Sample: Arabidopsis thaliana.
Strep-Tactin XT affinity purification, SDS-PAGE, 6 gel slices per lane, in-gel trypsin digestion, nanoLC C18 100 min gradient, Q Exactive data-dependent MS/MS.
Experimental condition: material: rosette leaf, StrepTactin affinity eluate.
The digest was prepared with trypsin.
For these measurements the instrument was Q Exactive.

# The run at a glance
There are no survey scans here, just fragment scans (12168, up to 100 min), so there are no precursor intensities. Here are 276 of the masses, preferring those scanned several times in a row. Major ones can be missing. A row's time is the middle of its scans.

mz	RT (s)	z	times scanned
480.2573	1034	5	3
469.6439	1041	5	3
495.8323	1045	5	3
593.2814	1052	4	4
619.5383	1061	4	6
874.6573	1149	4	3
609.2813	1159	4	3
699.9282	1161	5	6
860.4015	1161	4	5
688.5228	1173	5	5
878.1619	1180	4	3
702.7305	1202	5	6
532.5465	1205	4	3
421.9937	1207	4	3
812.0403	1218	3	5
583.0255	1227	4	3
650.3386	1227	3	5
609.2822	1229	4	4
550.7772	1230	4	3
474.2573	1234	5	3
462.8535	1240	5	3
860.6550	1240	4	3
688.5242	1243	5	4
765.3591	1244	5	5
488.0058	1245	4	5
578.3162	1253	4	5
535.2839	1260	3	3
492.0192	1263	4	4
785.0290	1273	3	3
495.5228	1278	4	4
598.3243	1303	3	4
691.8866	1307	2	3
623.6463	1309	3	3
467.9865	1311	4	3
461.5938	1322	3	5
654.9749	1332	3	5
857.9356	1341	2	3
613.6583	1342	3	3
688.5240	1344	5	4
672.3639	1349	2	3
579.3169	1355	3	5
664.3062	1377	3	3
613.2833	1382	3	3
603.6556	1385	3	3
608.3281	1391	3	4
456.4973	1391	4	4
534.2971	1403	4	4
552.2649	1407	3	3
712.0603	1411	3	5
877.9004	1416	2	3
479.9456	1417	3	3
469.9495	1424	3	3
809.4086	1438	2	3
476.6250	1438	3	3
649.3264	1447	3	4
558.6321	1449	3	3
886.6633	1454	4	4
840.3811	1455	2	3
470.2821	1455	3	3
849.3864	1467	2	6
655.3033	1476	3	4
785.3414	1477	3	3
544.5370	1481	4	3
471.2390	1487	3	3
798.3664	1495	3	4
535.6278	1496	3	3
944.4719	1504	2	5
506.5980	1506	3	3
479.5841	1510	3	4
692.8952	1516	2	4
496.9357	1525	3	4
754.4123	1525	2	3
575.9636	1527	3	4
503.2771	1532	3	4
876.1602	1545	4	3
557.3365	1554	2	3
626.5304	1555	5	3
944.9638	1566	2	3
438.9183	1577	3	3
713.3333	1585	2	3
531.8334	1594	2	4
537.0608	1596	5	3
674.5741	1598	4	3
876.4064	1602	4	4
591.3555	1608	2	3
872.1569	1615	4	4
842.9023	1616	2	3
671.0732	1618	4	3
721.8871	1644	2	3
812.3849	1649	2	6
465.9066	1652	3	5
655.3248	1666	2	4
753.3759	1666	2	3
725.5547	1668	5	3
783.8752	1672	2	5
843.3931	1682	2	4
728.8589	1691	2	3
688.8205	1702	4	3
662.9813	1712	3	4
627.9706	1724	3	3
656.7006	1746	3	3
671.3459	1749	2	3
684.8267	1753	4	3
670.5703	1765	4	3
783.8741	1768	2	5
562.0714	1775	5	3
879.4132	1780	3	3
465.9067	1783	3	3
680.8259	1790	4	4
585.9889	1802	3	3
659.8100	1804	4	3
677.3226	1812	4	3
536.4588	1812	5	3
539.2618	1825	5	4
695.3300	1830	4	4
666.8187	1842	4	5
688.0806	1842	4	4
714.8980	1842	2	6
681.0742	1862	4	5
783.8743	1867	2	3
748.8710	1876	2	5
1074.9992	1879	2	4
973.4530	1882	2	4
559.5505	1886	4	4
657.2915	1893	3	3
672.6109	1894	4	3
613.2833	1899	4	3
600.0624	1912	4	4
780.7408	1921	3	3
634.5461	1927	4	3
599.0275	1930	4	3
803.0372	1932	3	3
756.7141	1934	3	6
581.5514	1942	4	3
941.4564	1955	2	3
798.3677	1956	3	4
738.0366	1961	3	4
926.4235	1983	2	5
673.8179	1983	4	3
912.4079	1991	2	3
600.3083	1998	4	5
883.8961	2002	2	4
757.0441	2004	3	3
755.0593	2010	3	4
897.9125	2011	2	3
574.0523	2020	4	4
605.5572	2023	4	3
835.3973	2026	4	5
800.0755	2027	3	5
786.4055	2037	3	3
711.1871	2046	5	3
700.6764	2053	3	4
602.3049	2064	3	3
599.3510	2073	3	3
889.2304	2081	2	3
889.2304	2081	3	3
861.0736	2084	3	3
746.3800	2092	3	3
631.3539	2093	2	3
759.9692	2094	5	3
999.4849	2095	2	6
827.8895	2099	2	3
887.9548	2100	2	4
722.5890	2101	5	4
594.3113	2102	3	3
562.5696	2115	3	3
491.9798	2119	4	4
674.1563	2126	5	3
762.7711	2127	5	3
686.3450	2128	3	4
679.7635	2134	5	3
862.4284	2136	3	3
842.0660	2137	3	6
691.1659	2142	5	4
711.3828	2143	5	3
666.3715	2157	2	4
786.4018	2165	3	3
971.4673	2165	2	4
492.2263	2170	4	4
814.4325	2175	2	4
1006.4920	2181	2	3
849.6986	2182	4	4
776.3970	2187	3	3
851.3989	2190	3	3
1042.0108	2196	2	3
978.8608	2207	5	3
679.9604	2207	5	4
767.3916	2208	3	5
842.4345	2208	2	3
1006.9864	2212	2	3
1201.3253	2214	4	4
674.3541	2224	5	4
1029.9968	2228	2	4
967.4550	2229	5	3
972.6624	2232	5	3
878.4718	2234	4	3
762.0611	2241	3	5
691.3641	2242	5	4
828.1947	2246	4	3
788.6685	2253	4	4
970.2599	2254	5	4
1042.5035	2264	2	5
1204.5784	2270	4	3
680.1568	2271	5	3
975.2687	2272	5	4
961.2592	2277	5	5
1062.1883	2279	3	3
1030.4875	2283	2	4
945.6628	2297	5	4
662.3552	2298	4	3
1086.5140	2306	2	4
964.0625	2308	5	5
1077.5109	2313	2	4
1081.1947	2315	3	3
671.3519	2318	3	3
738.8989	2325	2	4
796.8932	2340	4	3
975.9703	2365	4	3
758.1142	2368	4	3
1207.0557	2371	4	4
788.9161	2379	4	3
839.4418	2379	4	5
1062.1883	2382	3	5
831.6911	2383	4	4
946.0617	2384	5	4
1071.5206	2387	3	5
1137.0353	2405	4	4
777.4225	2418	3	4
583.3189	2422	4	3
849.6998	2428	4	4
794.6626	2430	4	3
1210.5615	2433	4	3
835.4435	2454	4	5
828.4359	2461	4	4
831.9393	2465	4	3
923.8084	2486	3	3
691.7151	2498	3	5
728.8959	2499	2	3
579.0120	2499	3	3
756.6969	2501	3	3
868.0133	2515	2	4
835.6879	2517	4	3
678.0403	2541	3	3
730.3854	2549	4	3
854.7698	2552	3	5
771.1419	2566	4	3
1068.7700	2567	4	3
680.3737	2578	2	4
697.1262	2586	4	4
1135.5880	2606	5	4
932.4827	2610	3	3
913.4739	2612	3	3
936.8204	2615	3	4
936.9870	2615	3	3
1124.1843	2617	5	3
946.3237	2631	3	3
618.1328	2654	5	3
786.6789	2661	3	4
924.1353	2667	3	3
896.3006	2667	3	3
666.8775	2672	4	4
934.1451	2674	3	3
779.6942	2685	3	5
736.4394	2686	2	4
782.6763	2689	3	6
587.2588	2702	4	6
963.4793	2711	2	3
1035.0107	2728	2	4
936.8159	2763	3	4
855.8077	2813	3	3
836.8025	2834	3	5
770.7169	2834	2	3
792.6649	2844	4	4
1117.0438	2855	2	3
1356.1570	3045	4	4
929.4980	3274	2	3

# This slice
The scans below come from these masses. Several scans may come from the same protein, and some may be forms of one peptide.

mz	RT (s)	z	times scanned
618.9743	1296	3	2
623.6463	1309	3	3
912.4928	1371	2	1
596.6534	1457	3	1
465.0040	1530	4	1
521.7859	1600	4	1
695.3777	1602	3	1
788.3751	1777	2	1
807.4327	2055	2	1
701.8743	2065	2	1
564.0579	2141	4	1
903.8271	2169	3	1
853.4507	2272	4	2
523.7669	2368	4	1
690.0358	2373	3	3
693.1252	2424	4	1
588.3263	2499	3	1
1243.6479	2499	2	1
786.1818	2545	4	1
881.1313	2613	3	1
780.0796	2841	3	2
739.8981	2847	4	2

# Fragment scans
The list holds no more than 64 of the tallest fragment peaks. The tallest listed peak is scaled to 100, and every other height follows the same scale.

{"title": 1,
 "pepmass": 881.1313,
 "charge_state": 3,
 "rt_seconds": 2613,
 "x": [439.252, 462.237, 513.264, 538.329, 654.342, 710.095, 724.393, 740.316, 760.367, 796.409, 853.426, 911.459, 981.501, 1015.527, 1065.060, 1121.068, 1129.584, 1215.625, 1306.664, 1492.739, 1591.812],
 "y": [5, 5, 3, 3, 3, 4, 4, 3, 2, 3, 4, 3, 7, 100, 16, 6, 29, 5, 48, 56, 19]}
Possible sequences: {"VNGIEVPLDLVGEPLDKIYDSAER": 0.90}
Marked peaks: 439.252: int IEVP, 462.237: y4, 513.264: b5, 740.316: y6, 796.409: y14²⁺, 981.501: y8, 1015.527: y18²⁺, 1065.060: y19²⁺, 1121.068: y20-NH3²⁺, 1129.584: y20²⁺, 1306.664: y11, 1492.739: y13, 1591.812: y14

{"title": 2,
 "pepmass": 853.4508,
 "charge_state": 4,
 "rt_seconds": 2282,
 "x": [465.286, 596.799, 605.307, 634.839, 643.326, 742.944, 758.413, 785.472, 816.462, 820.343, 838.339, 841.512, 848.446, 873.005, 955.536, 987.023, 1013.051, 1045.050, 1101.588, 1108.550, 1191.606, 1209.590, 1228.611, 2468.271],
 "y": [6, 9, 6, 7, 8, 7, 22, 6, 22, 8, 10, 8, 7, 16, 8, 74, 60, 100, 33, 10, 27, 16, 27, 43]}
Possible sequences: unknown

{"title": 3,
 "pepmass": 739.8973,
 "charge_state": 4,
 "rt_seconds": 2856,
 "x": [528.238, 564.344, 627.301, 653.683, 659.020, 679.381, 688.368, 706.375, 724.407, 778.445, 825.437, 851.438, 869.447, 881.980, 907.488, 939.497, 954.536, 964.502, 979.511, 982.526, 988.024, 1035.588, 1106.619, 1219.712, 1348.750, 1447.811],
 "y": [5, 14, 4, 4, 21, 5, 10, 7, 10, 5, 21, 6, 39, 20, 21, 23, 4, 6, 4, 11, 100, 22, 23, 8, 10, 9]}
Possible sequences: {"KFETLSYLPDLSDVELAKEVDYLLR": 0.99}
Marked peaks: 564.344: y4, 627.301: int PDLSDV, 659.020: y17³⁺, 679.381: y5, 688.368: b6-H2O, 706.375: b6, 724.407: y12²⁺, 778.445: y6, 825.437: y14²⁺, 851.438: y22³⁺, 869.447: b7, 881.980: y15²⁺, 907.488: y7, 939.497: y16²⁺, 954.536: a8, 964.502: b8-H2O, 979.511: y17-NH3²⁺, 982.526: b8, 988.024: y17²⁺, 1035.588: y8, 1106.619: y9, 1219.712: y10, 1348.750: y11, 1447.811: y12

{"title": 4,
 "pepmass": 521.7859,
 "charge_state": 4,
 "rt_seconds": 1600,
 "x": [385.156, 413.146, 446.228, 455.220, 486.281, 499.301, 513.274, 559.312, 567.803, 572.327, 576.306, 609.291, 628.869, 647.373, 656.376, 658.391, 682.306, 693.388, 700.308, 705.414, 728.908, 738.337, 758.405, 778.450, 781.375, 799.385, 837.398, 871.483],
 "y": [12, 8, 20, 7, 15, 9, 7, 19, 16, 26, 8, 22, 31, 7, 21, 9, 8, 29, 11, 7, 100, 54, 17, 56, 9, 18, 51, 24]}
Possible sequences: {"VNEWVAEITKRPASEKVQ": 0.90}
Marked peaks: 486.281: y13³⁺, 572.327: y10²⁺, 628.869: y11²⁺, 693.388: y12²⁺, 728.908: y13²⁺, 758.405: y7, 778.450: y14²⁺, 871.483: y15²⁺

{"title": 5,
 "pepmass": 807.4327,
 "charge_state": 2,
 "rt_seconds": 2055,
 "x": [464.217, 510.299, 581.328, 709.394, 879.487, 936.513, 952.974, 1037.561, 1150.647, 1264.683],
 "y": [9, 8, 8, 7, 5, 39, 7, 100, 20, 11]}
Possible sequences: {"SVYNITGGIQAYSLK": 0.99}
Marked peaks: 464.217: b4, 510.299: y4, 581.328: y5, 709.394: y6, 879.487: y8, 936.513: y9, 1037.561: y10, 1150.647: y11, 1264.683: y12

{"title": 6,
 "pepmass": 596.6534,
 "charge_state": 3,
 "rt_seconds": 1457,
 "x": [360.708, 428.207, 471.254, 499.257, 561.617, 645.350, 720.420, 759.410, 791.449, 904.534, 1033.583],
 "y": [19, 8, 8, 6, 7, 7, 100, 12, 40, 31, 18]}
Possible sequences: {"AAQDIANAELAPTHPIR": 0.90}
Marked peaks: 360.708: y6²⁺, 471.254: a5, 499.257: b5, 645.350: y12²⁺, 720.420: y6, 759.410: y14²⁺, 791.449: y7, 904.534: y8, 1033.583: y9

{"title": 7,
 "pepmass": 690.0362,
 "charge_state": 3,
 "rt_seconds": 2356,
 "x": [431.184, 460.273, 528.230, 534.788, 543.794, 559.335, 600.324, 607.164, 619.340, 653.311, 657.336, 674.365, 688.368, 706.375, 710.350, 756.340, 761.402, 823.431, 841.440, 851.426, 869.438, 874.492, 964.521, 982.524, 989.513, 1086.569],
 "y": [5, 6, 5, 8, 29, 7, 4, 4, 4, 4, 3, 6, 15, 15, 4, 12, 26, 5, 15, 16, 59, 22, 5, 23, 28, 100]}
Against scan 3, the neutral mass is about 888.47 Da lighter. Recurring here: scan 3's b6, b7 and b8. Moved by the same mass, divided by the ion's charge: that scan's y11 to 460.273 (y4 here), y12 to 559.335 (y5 here), y17²⁺ to 543.794 (y10²⁺ here).
Possible sequences: {"KFETLSYLPDLSDVELAK": 0.99}
Marked peaks: 460.273: y4, 528.230: int PDLSD, 534.788: y10-H2O²⁺, 543.794: y10²⁺, 559.335: y5, 600.324: y11²⁺, 619.340: b5, 657.336: y6-NH3, 674.365: y6, 688.368: b6-H2O, 706.375: b6, 761.402: y7, 823.431: y15-H2O²⁺, 841.440: a7, 851.426: b7-H2O, 869.438: b7, 874.492: y8, 964.521: b8-H2O, 982.524: b8, 989.513: y9, 1086.569: y10

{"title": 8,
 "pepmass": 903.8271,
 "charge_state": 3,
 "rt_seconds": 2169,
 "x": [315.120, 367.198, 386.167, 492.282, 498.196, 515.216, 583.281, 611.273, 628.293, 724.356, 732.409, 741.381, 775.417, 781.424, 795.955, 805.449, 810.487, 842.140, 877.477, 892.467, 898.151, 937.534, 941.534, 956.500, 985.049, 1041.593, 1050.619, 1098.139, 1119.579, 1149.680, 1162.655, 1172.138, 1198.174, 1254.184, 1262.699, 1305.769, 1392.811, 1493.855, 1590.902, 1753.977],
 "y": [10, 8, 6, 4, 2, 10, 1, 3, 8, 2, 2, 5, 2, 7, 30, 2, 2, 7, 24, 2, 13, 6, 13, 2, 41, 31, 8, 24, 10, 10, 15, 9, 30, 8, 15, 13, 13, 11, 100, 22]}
Possible sequences: {"NAEAELLSKYPTSGVVLRPGFIYGK": 0.99}
Marked peaks: 367.198: y3, 386.167: b4, 492.282: int LSKY, 515.216: b5, 611.273: b6-NH3, 628.293: b6, 724.356: b7-NH3, 741.381: b7, 781.424: y7, 795.955: y15²⁺, 877.477: y16²⁺, 898.151: parent-NH3³⁺, 937.534: y8, 941.534: y17²⁺, 956.500: b9, 985.049: y18²⁺, 1041.593: y19²⁺, 1050.619: y9, 1098.139: y20²⁺, 1119.579: b10, 1149.680: y10, 1162.655: y21²⁺, 1172.138: b22²⁺, 1198.174: y22²⁺, 1254.184: y23-NH3²⁺, 1262.699: y23²⁺, 1305.769: y12, 1392.811: y13, 1493.855: y14, 1590.902: y15, 1753.977: y16

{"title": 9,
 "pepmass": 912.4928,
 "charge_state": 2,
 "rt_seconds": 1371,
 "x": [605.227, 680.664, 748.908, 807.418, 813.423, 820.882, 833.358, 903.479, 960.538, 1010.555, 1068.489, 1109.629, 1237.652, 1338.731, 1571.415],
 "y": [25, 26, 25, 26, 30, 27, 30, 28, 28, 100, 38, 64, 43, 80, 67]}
Possible sequences: {"VVEGTTQVVSGTKYDLK": 0.90}
Marked peaks: 748.908: y14²⁺, 807.418: y7-NH3, 813.423: y15²⁺, 903.479: parent-H2O²⁺, 1010.555: y9, 1109.629: y10, 1338.731: y12

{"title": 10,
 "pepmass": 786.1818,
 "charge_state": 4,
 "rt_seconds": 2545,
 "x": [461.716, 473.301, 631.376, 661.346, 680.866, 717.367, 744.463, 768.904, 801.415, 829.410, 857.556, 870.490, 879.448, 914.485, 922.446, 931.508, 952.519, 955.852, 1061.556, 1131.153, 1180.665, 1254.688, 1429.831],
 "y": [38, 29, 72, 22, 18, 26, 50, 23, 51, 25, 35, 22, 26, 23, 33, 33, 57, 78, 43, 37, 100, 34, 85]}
Possible sequences: {"YLAGETFTLTDLHHIPAIQYLLGTPTKK": 0.90}
Marked peaks: 473.301: y4, 631.376: y6, 744.463: y7, 857.556: y8, 955.852: y26³⁺, 1061.556: b19²⁺, 1180.665: y21²⁺, 1429.831: y13

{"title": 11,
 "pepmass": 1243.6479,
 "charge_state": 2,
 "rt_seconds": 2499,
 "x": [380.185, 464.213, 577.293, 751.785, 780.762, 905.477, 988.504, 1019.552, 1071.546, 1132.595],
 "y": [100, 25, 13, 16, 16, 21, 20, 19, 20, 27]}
Possible sequences: {"SVYNITGGIQAYSLKVDPSIPTY": 0.60}
Marked peaks: 380.185: y3, 464.213: b4, 577.293: b5, 905.477: b9, 988.504: b19-H2O²⁺, 1019.552: y9

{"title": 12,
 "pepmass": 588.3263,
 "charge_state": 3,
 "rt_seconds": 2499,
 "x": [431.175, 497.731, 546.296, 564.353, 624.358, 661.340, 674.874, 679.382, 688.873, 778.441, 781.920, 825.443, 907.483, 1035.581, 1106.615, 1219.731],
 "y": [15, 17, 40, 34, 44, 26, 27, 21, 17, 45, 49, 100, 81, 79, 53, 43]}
Relative to scan 3, the neutral mass is about 1193.60 Da lighter. The peaks in common include scan 3's y4, y5, y6, y7, y8, y9 and y14²⁺.
Possible sequences: {"LSDVELAKEVDYLLR": 0.99}
Marked peaks: 431.175: int SDVE, 564.353: y4, 674.874: y11²⁺, 679.382: y5, 778.441: y6, 781.920: y13²⁺, 825.443: y14²⁺, 907.483: y7, 1035.581: y8, 1106.615: y9

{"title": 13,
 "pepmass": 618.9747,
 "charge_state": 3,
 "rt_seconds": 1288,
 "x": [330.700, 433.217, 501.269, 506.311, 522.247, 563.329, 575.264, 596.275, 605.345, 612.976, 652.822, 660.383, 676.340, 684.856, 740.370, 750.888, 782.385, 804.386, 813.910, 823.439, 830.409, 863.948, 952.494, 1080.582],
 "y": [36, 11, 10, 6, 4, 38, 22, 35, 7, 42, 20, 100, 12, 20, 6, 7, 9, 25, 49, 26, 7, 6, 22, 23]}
Possible sequences: {"EVEEC(+57.02)KKEYPGAFIR": 0.99}
Marked peaks: 330.700: y6²⁺, 506.311: y4, 563.329: y5, 612.976: parent-H2O³⁺, 660.383: y6, 676.340: y11-NH3²⁺, 684.856: y11²⁺, 740.370: y12-H2O²⁺, 813.910: y13²⁺, 823.439: y7, 952.494: y8, 1080.582: y9

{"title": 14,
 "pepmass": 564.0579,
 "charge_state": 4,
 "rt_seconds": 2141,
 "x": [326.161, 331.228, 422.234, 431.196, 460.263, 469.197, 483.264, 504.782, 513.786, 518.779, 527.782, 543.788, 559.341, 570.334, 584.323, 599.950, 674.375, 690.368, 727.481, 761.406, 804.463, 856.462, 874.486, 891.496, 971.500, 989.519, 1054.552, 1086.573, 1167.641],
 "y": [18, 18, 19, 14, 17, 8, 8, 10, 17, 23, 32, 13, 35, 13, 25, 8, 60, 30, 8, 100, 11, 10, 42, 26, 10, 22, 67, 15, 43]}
Possible sequences: {"KK(+57.02)FETLSYLPDLSDVELAK": 0.25, "K(+57.02)KFETLSYLPDLSDVELAK": 0.20, "(+57.02)-KKFETLSYLPDLSDVELAK": 0.10, "KKFE(+57.02)TLSYLPDLSDVELAK": 0.10}
The doubt is over which residue is modified.
Marked peaks under the best match: 331.228: y3, 422.234: b10³⁺, 518.779: b8-H2O²⁺, 527.782: b8²⁺, 543.788: y10²⁺, 559.341: y5, 584.323: b9²⁺, 674.375: y6, 690.368: b11²⁺, 761.406: y7, 804.463: b6, 856.462: y8-H2O, 874.486: y8, 891.496: b7, 971.500: y9-H2O, 989.519: y9, 1054.552: b8, 1086.573: y10, 1167.641: b9

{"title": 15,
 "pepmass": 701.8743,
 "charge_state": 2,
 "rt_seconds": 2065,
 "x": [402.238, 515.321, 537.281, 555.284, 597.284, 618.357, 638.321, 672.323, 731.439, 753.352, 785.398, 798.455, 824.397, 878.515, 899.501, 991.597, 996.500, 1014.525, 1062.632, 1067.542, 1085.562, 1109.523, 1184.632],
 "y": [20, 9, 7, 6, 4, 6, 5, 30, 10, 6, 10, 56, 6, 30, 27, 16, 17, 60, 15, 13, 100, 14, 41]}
Possible sequences: {"FAVADTPWISAPK": 0.99}
Marked peaks: 402.238: y4, 515.321: y5, 798.455: y7, 899.501: y8, 1014.525: y9, 1067.542: y10-H2O, 1085.562: y10, 1184.632: y11
Apparently also in the isolation window: VNQAIFLLTTGAR (2+), giving 618.357: y6, 731.439: y7, 878.515: y8, 991.597: y9, 1062.632: y10

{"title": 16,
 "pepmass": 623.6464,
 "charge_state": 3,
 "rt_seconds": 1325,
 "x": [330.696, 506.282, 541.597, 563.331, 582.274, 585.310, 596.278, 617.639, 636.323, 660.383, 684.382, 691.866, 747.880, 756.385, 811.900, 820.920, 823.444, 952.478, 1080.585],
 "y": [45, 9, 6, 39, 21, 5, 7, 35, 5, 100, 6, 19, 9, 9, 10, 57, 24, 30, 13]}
Relative to scan 13, the neutral mass is about 14.02 Da heavier. The peaks in common include that scan's y5, y6, y6²⁺, y7, y8 and y9. Moved by the same mass, divided by the ion's charge: that scan's y11²⁺ to 691.866, y13²⁺ to 820.920.
Possible sequences: {"EVEEC(+57.02)K(+14.02)KEYPGAFIR": 0.80, "EVEEC(+57.02)KK(+14.02)EYPGAFIR": 0.05}
The doubt is over which residue is modified.
Marked peaks under the best match: 330.696: y6²⁺, 563.331: y5, 596.278: b9-H2O²⁺, 617.639: parent-H2O³⁺, 660.383: y6, 691.866: y11²⁺, 747.880: y12-NH3²⁺, 756.385: y12²⁺, 811.900: y13-H2O²⁺, 820.920: y13²⁺, 823.444: y7, 952.478: y8, 1080.585: y9

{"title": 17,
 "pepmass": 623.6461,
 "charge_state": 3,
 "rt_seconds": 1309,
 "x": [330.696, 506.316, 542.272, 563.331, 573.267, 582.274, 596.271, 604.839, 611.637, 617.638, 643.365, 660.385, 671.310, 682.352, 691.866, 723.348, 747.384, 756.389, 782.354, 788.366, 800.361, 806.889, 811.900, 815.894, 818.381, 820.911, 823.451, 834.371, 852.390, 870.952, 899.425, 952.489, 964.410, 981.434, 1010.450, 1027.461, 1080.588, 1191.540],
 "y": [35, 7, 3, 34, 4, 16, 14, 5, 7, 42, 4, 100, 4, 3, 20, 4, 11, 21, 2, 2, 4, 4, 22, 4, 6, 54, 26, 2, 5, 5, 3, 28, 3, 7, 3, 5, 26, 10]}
Against scan 13, this peptide measures about 14.01 Da heavier. Recurring here: that scan's y4, y5, y6, y6²⁺, y7, y8 and y9. Moved by the same mass, divided by the ion's charge: that scan's y11²⁺ to 691.866, y13²⁺ to 820.911.
Possible sequences: {"EVEEC(+71.04)KKEYPGAFIR": 0.90}
Marked peaks: 330.696: y6²⁺, 506.316: y4, 563.331: y5, 596.271: b9-H2O²⁺, 604.839: y10²⁺, 617.638: parent-H2O³⁺, 643.365: y6-NH3, 660.385: y6, 691.866: y11²⁺, 747.384: y12-H2O²⁺, 756.389: y12²⁺, 782.354: b13-H2O²⁺, 811.900: y13-H2O²⁺, 820.911: y13²⁺, 823.451: y7, 899.425: b7-H2O, 952.489: y8, 1080.588: y9, 1191.540: b9-H2O

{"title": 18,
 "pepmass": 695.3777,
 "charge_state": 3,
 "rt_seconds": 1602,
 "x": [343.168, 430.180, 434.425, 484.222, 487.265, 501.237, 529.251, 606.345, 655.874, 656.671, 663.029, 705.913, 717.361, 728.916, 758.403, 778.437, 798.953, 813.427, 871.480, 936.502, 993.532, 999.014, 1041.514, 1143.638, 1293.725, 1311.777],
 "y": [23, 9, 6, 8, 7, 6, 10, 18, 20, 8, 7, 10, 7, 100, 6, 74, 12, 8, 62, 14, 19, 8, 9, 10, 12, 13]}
Same neutral mass as scan 4, at another charge and at about the same time. Shared peaks include that scan's y7, y13²⁺, y14²⁺ and y15²⁺.
Possible sequences: {"VNEWVAEITKRPASEKVQ": 0.90}
Marked peaks: 343.168: b3, 529.251: b4, 728.916: y13²⁺, 758.403: y7, 778.437: y14²⁺, 871.480: y15²⁺, 1143.638: y10

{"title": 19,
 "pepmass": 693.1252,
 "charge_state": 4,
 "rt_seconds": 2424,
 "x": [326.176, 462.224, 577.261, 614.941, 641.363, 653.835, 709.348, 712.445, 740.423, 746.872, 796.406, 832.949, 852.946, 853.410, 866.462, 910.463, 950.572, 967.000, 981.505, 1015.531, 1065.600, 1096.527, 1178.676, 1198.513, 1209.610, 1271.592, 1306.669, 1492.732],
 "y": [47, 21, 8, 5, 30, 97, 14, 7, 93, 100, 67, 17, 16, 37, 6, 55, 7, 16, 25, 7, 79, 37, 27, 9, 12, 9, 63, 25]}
Compared with scan 1, this peptide measures about 128.10 Da heavier. Shared peaks include that scan's y8, y11, y13, y14²⁺ and y18²⁺. Shifted by that mass: scan 1's b5 to 641.363 (b6 here).
Possible sequences: {"KVNGIEVPLDLVGEPLDKIYDSAER": 0.99}
Marked peaks: 577.261: y5, 641.363: b6, 653.835: y11²⁺, 709.348: y12-H2O²⁺, 740.423: b7, 746.872: y13²⁺, 796.406: y14²⁺, 852.946: y15²⁺, 853.410: y7, 910.463: y16²⁺, 950.572: b9, 967.000: y17²⁺, 981.505: y8, 1015.531: y18²⁺, 1065.600: b10, 1096.527: y9, 1178.676: b11, 1209.610: y10, 1306.669: y11, 1492.732: y13

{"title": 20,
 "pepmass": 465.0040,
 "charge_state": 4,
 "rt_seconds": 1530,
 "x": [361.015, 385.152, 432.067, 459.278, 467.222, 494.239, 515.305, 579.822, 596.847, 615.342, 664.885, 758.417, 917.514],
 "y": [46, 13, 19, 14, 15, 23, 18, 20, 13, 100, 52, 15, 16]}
Against scan 4, this peptide measures about 227.13 Da lighter. Moved by the same mass, divided by the ion's charge: that scan's y11²⁺ to 515.305 (y9²⁺ here), y12²⁺ to 579.822 (y10²⁺ here), y13²⁺ to 615.342 (y11²⁺ here), y14²⁺ to 664.885 (y12²⁺ here).
Possible sequences: {"VNEWVAEITKRPASEK": 0.90}
Marked peaks: 515.305: y9²⁺, 579.822: y10²⁺, 615.342: y11²⁺, 664.885: y12²⁺

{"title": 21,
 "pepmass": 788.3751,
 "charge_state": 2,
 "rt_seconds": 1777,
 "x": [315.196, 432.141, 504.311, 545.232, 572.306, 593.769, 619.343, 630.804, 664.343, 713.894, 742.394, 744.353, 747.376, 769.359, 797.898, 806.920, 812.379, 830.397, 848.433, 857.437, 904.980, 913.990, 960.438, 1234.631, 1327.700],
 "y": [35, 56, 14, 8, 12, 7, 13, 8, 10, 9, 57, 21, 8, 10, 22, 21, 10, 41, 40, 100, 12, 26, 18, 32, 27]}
Possible sequences: unassigned

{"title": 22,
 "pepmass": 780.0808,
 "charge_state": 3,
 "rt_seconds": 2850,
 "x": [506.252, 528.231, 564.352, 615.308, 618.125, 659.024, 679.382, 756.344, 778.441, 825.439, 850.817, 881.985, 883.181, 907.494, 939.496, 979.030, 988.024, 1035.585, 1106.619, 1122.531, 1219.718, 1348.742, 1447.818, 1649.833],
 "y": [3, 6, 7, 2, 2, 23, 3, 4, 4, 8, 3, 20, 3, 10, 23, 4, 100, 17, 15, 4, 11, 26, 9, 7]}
Compared with scan 12, the neutral mass is about 575.26 Da heavier. Recurring here: that scan's y4, y5, y6, y7, y8, y9 and y14²⁺.
Possible sequences: {"SYLPDLSDVELAKEVDYLLR": 0.99}
Marked peaks: 528.231: int PDLSD, 564.352: y4, 679.382: y5, 778.441: y6, 825.439: y14²⁺, 881.985: y15²⁺, 907.494: y7, 939.496: y16²⁺, 979.030: y17-H2O²⁺, 988.024: y17²⁺, 1035.585: y8, 1106.619: y9, 1219.718: y10, 1348.742: y11, 1447.818: y12

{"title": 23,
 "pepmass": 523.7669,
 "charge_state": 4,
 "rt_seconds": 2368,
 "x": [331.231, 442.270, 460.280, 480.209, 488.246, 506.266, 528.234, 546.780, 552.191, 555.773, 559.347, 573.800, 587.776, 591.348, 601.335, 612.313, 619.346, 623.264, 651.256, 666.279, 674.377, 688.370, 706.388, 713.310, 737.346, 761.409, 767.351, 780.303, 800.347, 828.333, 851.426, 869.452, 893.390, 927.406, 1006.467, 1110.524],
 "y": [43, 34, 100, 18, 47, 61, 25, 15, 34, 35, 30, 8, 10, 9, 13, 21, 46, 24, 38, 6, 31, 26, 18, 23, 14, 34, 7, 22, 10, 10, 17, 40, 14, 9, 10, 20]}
Relative to scan 7, this peptide measures about 23.95 Da heavier. Recurring here: scan 7's b5, b6, b7, y4, y5, y6 and y7. Moved by the same mass, divided by the ion's charge: scan 7's y10 to 1110.524, y10²⁺ to 555.773, y11²⁺ to 612.313.
Possible sequences: {"KFETLSYLPDLSDVELAK, carrying an aluminium ion in place of three protons (+23.958 Da) at an undetermined site": 0.90}
Marked peaks: 331.231: y3, 442.270: y4-H2O, 460.280: y4, 488.246: b4-H2O, 506.266: b4, 552.191: int PD(+23.96)LSD, 555.773: y10²⁺, 559.347: y5, 601.335: b5-H2O, 612.313: y11²⁺, 619.346: b5, 651.256: int PD(+23.96)LSDV, 674.377: y6, 688.370: b6-H2O, 706.388: b6, 737.346: y13²⁺, 761.409: y7, 767.351: b13²⁺, 851.426: b7-H2O, 869.452: b7, 1110.524: y10

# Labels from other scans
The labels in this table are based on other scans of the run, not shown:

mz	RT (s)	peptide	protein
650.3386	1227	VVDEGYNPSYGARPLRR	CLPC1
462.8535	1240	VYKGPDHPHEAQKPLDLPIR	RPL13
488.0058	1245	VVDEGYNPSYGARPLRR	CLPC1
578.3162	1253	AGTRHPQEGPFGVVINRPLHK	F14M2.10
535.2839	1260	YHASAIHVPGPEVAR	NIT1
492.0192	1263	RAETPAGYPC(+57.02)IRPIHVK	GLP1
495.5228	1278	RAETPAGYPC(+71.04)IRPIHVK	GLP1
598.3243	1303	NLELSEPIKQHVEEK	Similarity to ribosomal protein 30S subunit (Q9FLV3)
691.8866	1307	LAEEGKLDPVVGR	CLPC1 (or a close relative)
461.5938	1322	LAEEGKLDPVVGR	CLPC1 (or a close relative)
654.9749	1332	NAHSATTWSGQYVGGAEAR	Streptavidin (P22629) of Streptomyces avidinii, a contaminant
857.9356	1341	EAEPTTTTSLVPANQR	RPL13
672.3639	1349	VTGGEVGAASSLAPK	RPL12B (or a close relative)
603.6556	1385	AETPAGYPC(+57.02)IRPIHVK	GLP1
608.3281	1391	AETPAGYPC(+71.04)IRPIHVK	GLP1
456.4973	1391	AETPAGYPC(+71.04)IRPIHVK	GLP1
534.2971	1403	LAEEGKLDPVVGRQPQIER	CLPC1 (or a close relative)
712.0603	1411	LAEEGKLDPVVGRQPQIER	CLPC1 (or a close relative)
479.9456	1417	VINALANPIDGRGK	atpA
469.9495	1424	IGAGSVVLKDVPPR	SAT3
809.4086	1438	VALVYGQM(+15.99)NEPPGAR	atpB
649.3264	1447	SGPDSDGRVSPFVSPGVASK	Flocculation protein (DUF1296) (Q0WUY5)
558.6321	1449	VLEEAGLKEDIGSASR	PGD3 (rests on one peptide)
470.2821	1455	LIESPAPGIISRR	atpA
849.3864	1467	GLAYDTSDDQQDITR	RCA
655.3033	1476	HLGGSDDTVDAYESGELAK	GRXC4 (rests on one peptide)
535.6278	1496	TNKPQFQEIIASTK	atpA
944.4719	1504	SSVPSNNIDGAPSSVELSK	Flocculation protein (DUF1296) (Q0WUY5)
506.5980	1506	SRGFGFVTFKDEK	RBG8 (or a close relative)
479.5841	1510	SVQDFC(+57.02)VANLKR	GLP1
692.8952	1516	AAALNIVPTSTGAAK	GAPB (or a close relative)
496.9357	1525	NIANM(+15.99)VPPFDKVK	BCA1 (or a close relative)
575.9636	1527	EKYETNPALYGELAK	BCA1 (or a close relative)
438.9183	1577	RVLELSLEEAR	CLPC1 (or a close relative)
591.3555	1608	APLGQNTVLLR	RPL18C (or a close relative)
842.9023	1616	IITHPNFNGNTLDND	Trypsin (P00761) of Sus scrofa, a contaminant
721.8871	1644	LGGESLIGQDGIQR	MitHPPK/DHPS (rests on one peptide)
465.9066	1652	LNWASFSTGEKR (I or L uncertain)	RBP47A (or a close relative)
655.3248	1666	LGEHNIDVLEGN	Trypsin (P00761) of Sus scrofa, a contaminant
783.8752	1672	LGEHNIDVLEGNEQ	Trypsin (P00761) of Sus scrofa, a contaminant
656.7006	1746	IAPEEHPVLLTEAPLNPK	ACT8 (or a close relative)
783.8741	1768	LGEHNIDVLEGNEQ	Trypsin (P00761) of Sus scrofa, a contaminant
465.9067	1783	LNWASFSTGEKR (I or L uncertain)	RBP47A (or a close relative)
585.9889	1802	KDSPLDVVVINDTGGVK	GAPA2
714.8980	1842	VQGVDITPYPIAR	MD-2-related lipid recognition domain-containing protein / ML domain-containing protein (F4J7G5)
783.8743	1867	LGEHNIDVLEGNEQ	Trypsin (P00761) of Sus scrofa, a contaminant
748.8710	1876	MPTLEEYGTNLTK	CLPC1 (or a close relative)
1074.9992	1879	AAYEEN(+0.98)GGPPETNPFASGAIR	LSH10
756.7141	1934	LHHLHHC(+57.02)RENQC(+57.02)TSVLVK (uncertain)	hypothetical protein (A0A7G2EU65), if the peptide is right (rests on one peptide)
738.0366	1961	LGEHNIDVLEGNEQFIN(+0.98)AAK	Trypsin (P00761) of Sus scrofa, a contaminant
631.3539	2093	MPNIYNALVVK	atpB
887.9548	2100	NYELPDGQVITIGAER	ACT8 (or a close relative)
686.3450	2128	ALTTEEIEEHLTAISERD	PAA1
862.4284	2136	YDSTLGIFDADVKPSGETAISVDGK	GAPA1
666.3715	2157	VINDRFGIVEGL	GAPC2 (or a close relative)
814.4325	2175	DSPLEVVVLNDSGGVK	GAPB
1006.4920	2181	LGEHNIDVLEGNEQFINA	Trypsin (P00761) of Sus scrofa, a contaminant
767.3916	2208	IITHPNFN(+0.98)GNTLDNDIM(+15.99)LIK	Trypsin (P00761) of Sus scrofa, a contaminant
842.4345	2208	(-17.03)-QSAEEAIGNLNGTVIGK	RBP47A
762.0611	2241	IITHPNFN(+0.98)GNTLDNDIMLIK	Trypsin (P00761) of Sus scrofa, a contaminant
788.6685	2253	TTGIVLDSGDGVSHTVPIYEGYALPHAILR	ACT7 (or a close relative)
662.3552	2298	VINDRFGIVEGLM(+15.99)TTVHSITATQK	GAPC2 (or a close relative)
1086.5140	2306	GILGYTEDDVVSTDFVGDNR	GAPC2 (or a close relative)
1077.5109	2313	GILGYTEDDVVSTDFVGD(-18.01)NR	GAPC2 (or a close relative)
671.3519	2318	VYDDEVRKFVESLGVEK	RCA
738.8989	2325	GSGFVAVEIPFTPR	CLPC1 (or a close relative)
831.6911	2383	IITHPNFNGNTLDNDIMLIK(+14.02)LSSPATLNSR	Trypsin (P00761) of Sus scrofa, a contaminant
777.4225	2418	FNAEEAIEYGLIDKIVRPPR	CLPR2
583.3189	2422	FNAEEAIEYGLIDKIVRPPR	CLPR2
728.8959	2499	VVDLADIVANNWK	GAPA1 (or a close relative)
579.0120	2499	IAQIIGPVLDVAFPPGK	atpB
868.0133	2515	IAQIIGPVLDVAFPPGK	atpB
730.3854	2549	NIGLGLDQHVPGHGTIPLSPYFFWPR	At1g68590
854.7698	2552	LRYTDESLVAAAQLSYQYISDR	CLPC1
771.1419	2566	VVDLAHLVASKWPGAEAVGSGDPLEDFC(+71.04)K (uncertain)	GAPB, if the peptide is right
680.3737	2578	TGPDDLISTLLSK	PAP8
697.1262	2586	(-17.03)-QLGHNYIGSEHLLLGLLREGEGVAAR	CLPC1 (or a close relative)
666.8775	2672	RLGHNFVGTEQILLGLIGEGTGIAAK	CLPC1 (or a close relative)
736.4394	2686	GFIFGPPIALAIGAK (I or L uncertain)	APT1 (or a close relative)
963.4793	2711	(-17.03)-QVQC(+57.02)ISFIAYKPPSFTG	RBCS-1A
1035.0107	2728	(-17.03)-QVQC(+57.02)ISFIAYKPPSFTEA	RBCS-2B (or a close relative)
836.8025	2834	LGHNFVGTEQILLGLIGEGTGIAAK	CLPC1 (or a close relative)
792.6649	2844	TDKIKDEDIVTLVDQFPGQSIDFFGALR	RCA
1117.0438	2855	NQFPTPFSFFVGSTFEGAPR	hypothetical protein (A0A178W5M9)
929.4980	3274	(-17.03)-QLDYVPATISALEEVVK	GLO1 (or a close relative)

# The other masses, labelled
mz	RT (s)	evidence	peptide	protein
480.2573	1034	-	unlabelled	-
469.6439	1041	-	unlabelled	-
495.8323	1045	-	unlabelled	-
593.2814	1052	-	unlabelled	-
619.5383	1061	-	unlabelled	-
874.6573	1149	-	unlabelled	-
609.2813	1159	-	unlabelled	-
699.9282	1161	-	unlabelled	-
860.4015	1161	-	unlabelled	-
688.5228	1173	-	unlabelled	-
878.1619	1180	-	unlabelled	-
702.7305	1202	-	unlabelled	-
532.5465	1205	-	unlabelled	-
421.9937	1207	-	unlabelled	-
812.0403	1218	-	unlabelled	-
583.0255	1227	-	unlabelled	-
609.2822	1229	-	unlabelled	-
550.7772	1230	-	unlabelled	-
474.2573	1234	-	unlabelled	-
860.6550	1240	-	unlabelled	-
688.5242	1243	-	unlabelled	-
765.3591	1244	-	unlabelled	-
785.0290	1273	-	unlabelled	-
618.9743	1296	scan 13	EVEEC(+57.02)KKEYPGAFIR	RBCS-2B (or a close relative)
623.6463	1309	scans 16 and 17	EVEEC(+71.04)KKEYPGAFIR	RBCS-2B (or a close relative)
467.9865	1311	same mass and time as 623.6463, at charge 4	EVEEC(+71.04)KKEYPGAFIR	RBCS-2B (or a close relative)
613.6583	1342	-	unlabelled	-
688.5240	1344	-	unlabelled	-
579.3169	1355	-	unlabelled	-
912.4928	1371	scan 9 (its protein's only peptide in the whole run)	VVEGTTQVVSGTKYDLK	CYS4 (rests on one peptide)
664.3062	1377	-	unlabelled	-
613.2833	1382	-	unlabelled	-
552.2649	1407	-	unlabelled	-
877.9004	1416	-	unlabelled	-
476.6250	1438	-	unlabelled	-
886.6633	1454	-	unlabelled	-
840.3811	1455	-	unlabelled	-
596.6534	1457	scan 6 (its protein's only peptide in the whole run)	AAQDIANAELAPTHPIR	GRF4 (rests on one peptide)
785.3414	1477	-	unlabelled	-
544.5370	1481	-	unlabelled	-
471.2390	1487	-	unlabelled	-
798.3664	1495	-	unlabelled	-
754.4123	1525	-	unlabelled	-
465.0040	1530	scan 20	VNEWVAEITKRPASEK	GSTF2 (or a close relative)
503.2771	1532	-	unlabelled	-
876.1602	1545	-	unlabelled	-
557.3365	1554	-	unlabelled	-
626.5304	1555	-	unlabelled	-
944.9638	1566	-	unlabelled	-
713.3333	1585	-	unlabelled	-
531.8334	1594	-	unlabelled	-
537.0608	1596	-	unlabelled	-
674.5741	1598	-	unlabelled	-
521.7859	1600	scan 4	VNEWVAEITKRPASEKVQ	GSTF2
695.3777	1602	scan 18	VNEWVAEITKRPASEKVQ	GSTF2
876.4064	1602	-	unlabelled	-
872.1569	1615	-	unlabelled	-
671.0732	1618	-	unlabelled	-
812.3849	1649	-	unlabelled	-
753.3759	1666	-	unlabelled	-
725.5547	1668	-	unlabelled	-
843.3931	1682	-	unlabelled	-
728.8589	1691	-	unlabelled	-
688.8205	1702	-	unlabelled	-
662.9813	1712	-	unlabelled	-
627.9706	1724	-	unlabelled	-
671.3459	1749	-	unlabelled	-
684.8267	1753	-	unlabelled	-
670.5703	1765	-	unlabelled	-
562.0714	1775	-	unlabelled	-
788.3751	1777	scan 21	unlabelled	-
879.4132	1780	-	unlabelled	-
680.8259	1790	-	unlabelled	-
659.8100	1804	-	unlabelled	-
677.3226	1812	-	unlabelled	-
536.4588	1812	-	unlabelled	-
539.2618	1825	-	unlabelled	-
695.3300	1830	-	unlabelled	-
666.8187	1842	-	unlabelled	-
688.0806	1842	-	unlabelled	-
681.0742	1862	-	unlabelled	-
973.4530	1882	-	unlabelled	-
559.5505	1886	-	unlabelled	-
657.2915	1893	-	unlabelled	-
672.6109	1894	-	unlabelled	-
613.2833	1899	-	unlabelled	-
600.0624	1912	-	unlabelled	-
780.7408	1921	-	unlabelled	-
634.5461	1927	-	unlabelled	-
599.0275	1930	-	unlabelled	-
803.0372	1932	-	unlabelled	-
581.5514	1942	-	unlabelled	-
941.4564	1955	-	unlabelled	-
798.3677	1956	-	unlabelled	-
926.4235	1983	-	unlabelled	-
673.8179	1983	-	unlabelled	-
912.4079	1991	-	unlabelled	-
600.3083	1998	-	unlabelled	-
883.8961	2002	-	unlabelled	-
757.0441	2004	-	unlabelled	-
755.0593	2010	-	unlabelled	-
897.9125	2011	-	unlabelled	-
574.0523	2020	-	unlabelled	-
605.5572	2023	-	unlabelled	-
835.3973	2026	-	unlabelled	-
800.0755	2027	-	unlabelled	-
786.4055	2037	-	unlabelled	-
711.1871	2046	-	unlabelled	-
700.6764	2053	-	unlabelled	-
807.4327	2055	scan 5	SVYNITGGIQAYSLK	At5g19370
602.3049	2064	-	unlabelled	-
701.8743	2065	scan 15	FAVADTPWISAPK	MAG
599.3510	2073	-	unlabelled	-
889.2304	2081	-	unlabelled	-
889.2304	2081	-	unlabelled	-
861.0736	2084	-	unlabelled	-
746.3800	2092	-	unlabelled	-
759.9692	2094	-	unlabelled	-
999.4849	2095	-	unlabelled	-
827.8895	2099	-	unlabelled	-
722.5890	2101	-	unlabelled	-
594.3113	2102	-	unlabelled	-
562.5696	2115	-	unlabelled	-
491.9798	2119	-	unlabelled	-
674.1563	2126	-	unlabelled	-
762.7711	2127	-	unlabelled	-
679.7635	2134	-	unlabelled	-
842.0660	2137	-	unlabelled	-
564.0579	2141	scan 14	KK(+57.02)FETLSYLPDLSDVELAK (only a guess)	RBCS-2B (or a close relative), if the peptide is right
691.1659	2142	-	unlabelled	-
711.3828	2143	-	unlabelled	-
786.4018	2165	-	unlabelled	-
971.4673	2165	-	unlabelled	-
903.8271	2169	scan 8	NAEAELLSKYPTSGVVLRPGFIYGK	At1g32220
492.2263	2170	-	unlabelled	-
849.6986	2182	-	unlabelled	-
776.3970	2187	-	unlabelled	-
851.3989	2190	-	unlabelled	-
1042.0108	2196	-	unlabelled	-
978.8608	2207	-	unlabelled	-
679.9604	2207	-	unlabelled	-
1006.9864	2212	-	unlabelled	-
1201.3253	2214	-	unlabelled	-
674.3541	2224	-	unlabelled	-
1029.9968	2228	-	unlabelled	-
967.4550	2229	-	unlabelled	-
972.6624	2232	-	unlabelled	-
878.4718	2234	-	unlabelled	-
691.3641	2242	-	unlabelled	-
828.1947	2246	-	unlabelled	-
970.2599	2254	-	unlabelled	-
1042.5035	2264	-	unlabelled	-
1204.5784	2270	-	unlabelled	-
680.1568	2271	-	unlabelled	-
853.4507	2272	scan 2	unlabelled	-
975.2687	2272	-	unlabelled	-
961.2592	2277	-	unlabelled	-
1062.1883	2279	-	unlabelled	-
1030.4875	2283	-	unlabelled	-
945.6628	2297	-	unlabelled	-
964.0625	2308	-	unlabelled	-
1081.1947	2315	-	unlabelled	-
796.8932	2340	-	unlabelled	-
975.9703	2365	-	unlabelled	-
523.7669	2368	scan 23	KFETLSYLPDLSDVELAK, carrying an aluminium ion in place of three protons (+23.958 Da) at an undetermined site	RBCS-2B (or a close relative)
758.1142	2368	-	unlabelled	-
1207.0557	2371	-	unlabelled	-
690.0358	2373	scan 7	KFETLSYLPDLSDVELAK	RBCS-2B (or a close relative)
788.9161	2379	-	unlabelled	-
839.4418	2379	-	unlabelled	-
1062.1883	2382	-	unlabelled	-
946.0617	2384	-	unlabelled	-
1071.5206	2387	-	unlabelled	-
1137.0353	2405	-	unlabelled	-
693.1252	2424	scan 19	KVNGIEVPLDLVGEPLDKIYDSAER	At1g32220
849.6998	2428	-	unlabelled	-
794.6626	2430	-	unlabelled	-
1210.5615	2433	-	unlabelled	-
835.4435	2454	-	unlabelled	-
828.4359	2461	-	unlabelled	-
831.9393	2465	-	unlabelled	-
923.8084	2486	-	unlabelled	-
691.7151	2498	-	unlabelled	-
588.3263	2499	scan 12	LSDVELAKEVDYLLR	RBCS-2B (or a close relative)
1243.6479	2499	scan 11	SVYNITGGIQAYSLKVDPSIPTY (uncertain)	At5g19370, if the peptide is right
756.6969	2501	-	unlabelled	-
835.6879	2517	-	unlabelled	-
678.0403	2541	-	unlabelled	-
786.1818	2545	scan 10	YLAGETFTLTDLHHIPAIQYLLGTPTKK	GSTF2
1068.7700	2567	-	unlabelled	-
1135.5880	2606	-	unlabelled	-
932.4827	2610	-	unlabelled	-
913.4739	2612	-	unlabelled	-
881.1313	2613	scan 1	VNGIEVPLDLVGEPLDKIYDSAER	At1g32220
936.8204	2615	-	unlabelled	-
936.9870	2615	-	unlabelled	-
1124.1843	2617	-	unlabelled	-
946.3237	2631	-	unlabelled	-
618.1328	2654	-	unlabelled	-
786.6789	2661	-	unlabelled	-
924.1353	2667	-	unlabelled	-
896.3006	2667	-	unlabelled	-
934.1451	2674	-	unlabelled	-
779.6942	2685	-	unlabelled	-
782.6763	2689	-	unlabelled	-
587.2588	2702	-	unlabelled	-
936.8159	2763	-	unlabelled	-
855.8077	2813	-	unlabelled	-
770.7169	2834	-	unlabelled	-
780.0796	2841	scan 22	SYLPDLSDVELAKEVDYLLR	RBCS-2B (or a close relative)
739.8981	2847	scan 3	KFETLSYLPDLSDVELAKEVDYLLR	RBCS-2B (or a close relative)
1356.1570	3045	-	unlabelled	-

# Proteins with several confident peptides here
- Scans 1, 8 and 19: 3 peptides of Uncharacterized protein At1g32220, chloroplastic (At1g32220, Q9FVR6). These scans cover residues 191-215 and 217-241 of its 296 residues.
- Scans 3, 7, 12, 13, 16, 17, 22 and 23: 5 peptides of Ribulose bisphosphate carboxylase small subunit 2B, chloroplastic (RBCS-2B, P10797). These scans cover residues 66-90 and 141-155 of its 181 residues. Each could also come from a close relative. Scan 14 may belong here too.
- Scans 4, 10, 18 and 20: 3 peptides of Glutathione S-transferase F2 (GSTF2, P46422). These scans cover residues 160-187 and 195-212 of its 212 residues. 1 of the peptides could also come from a close relative.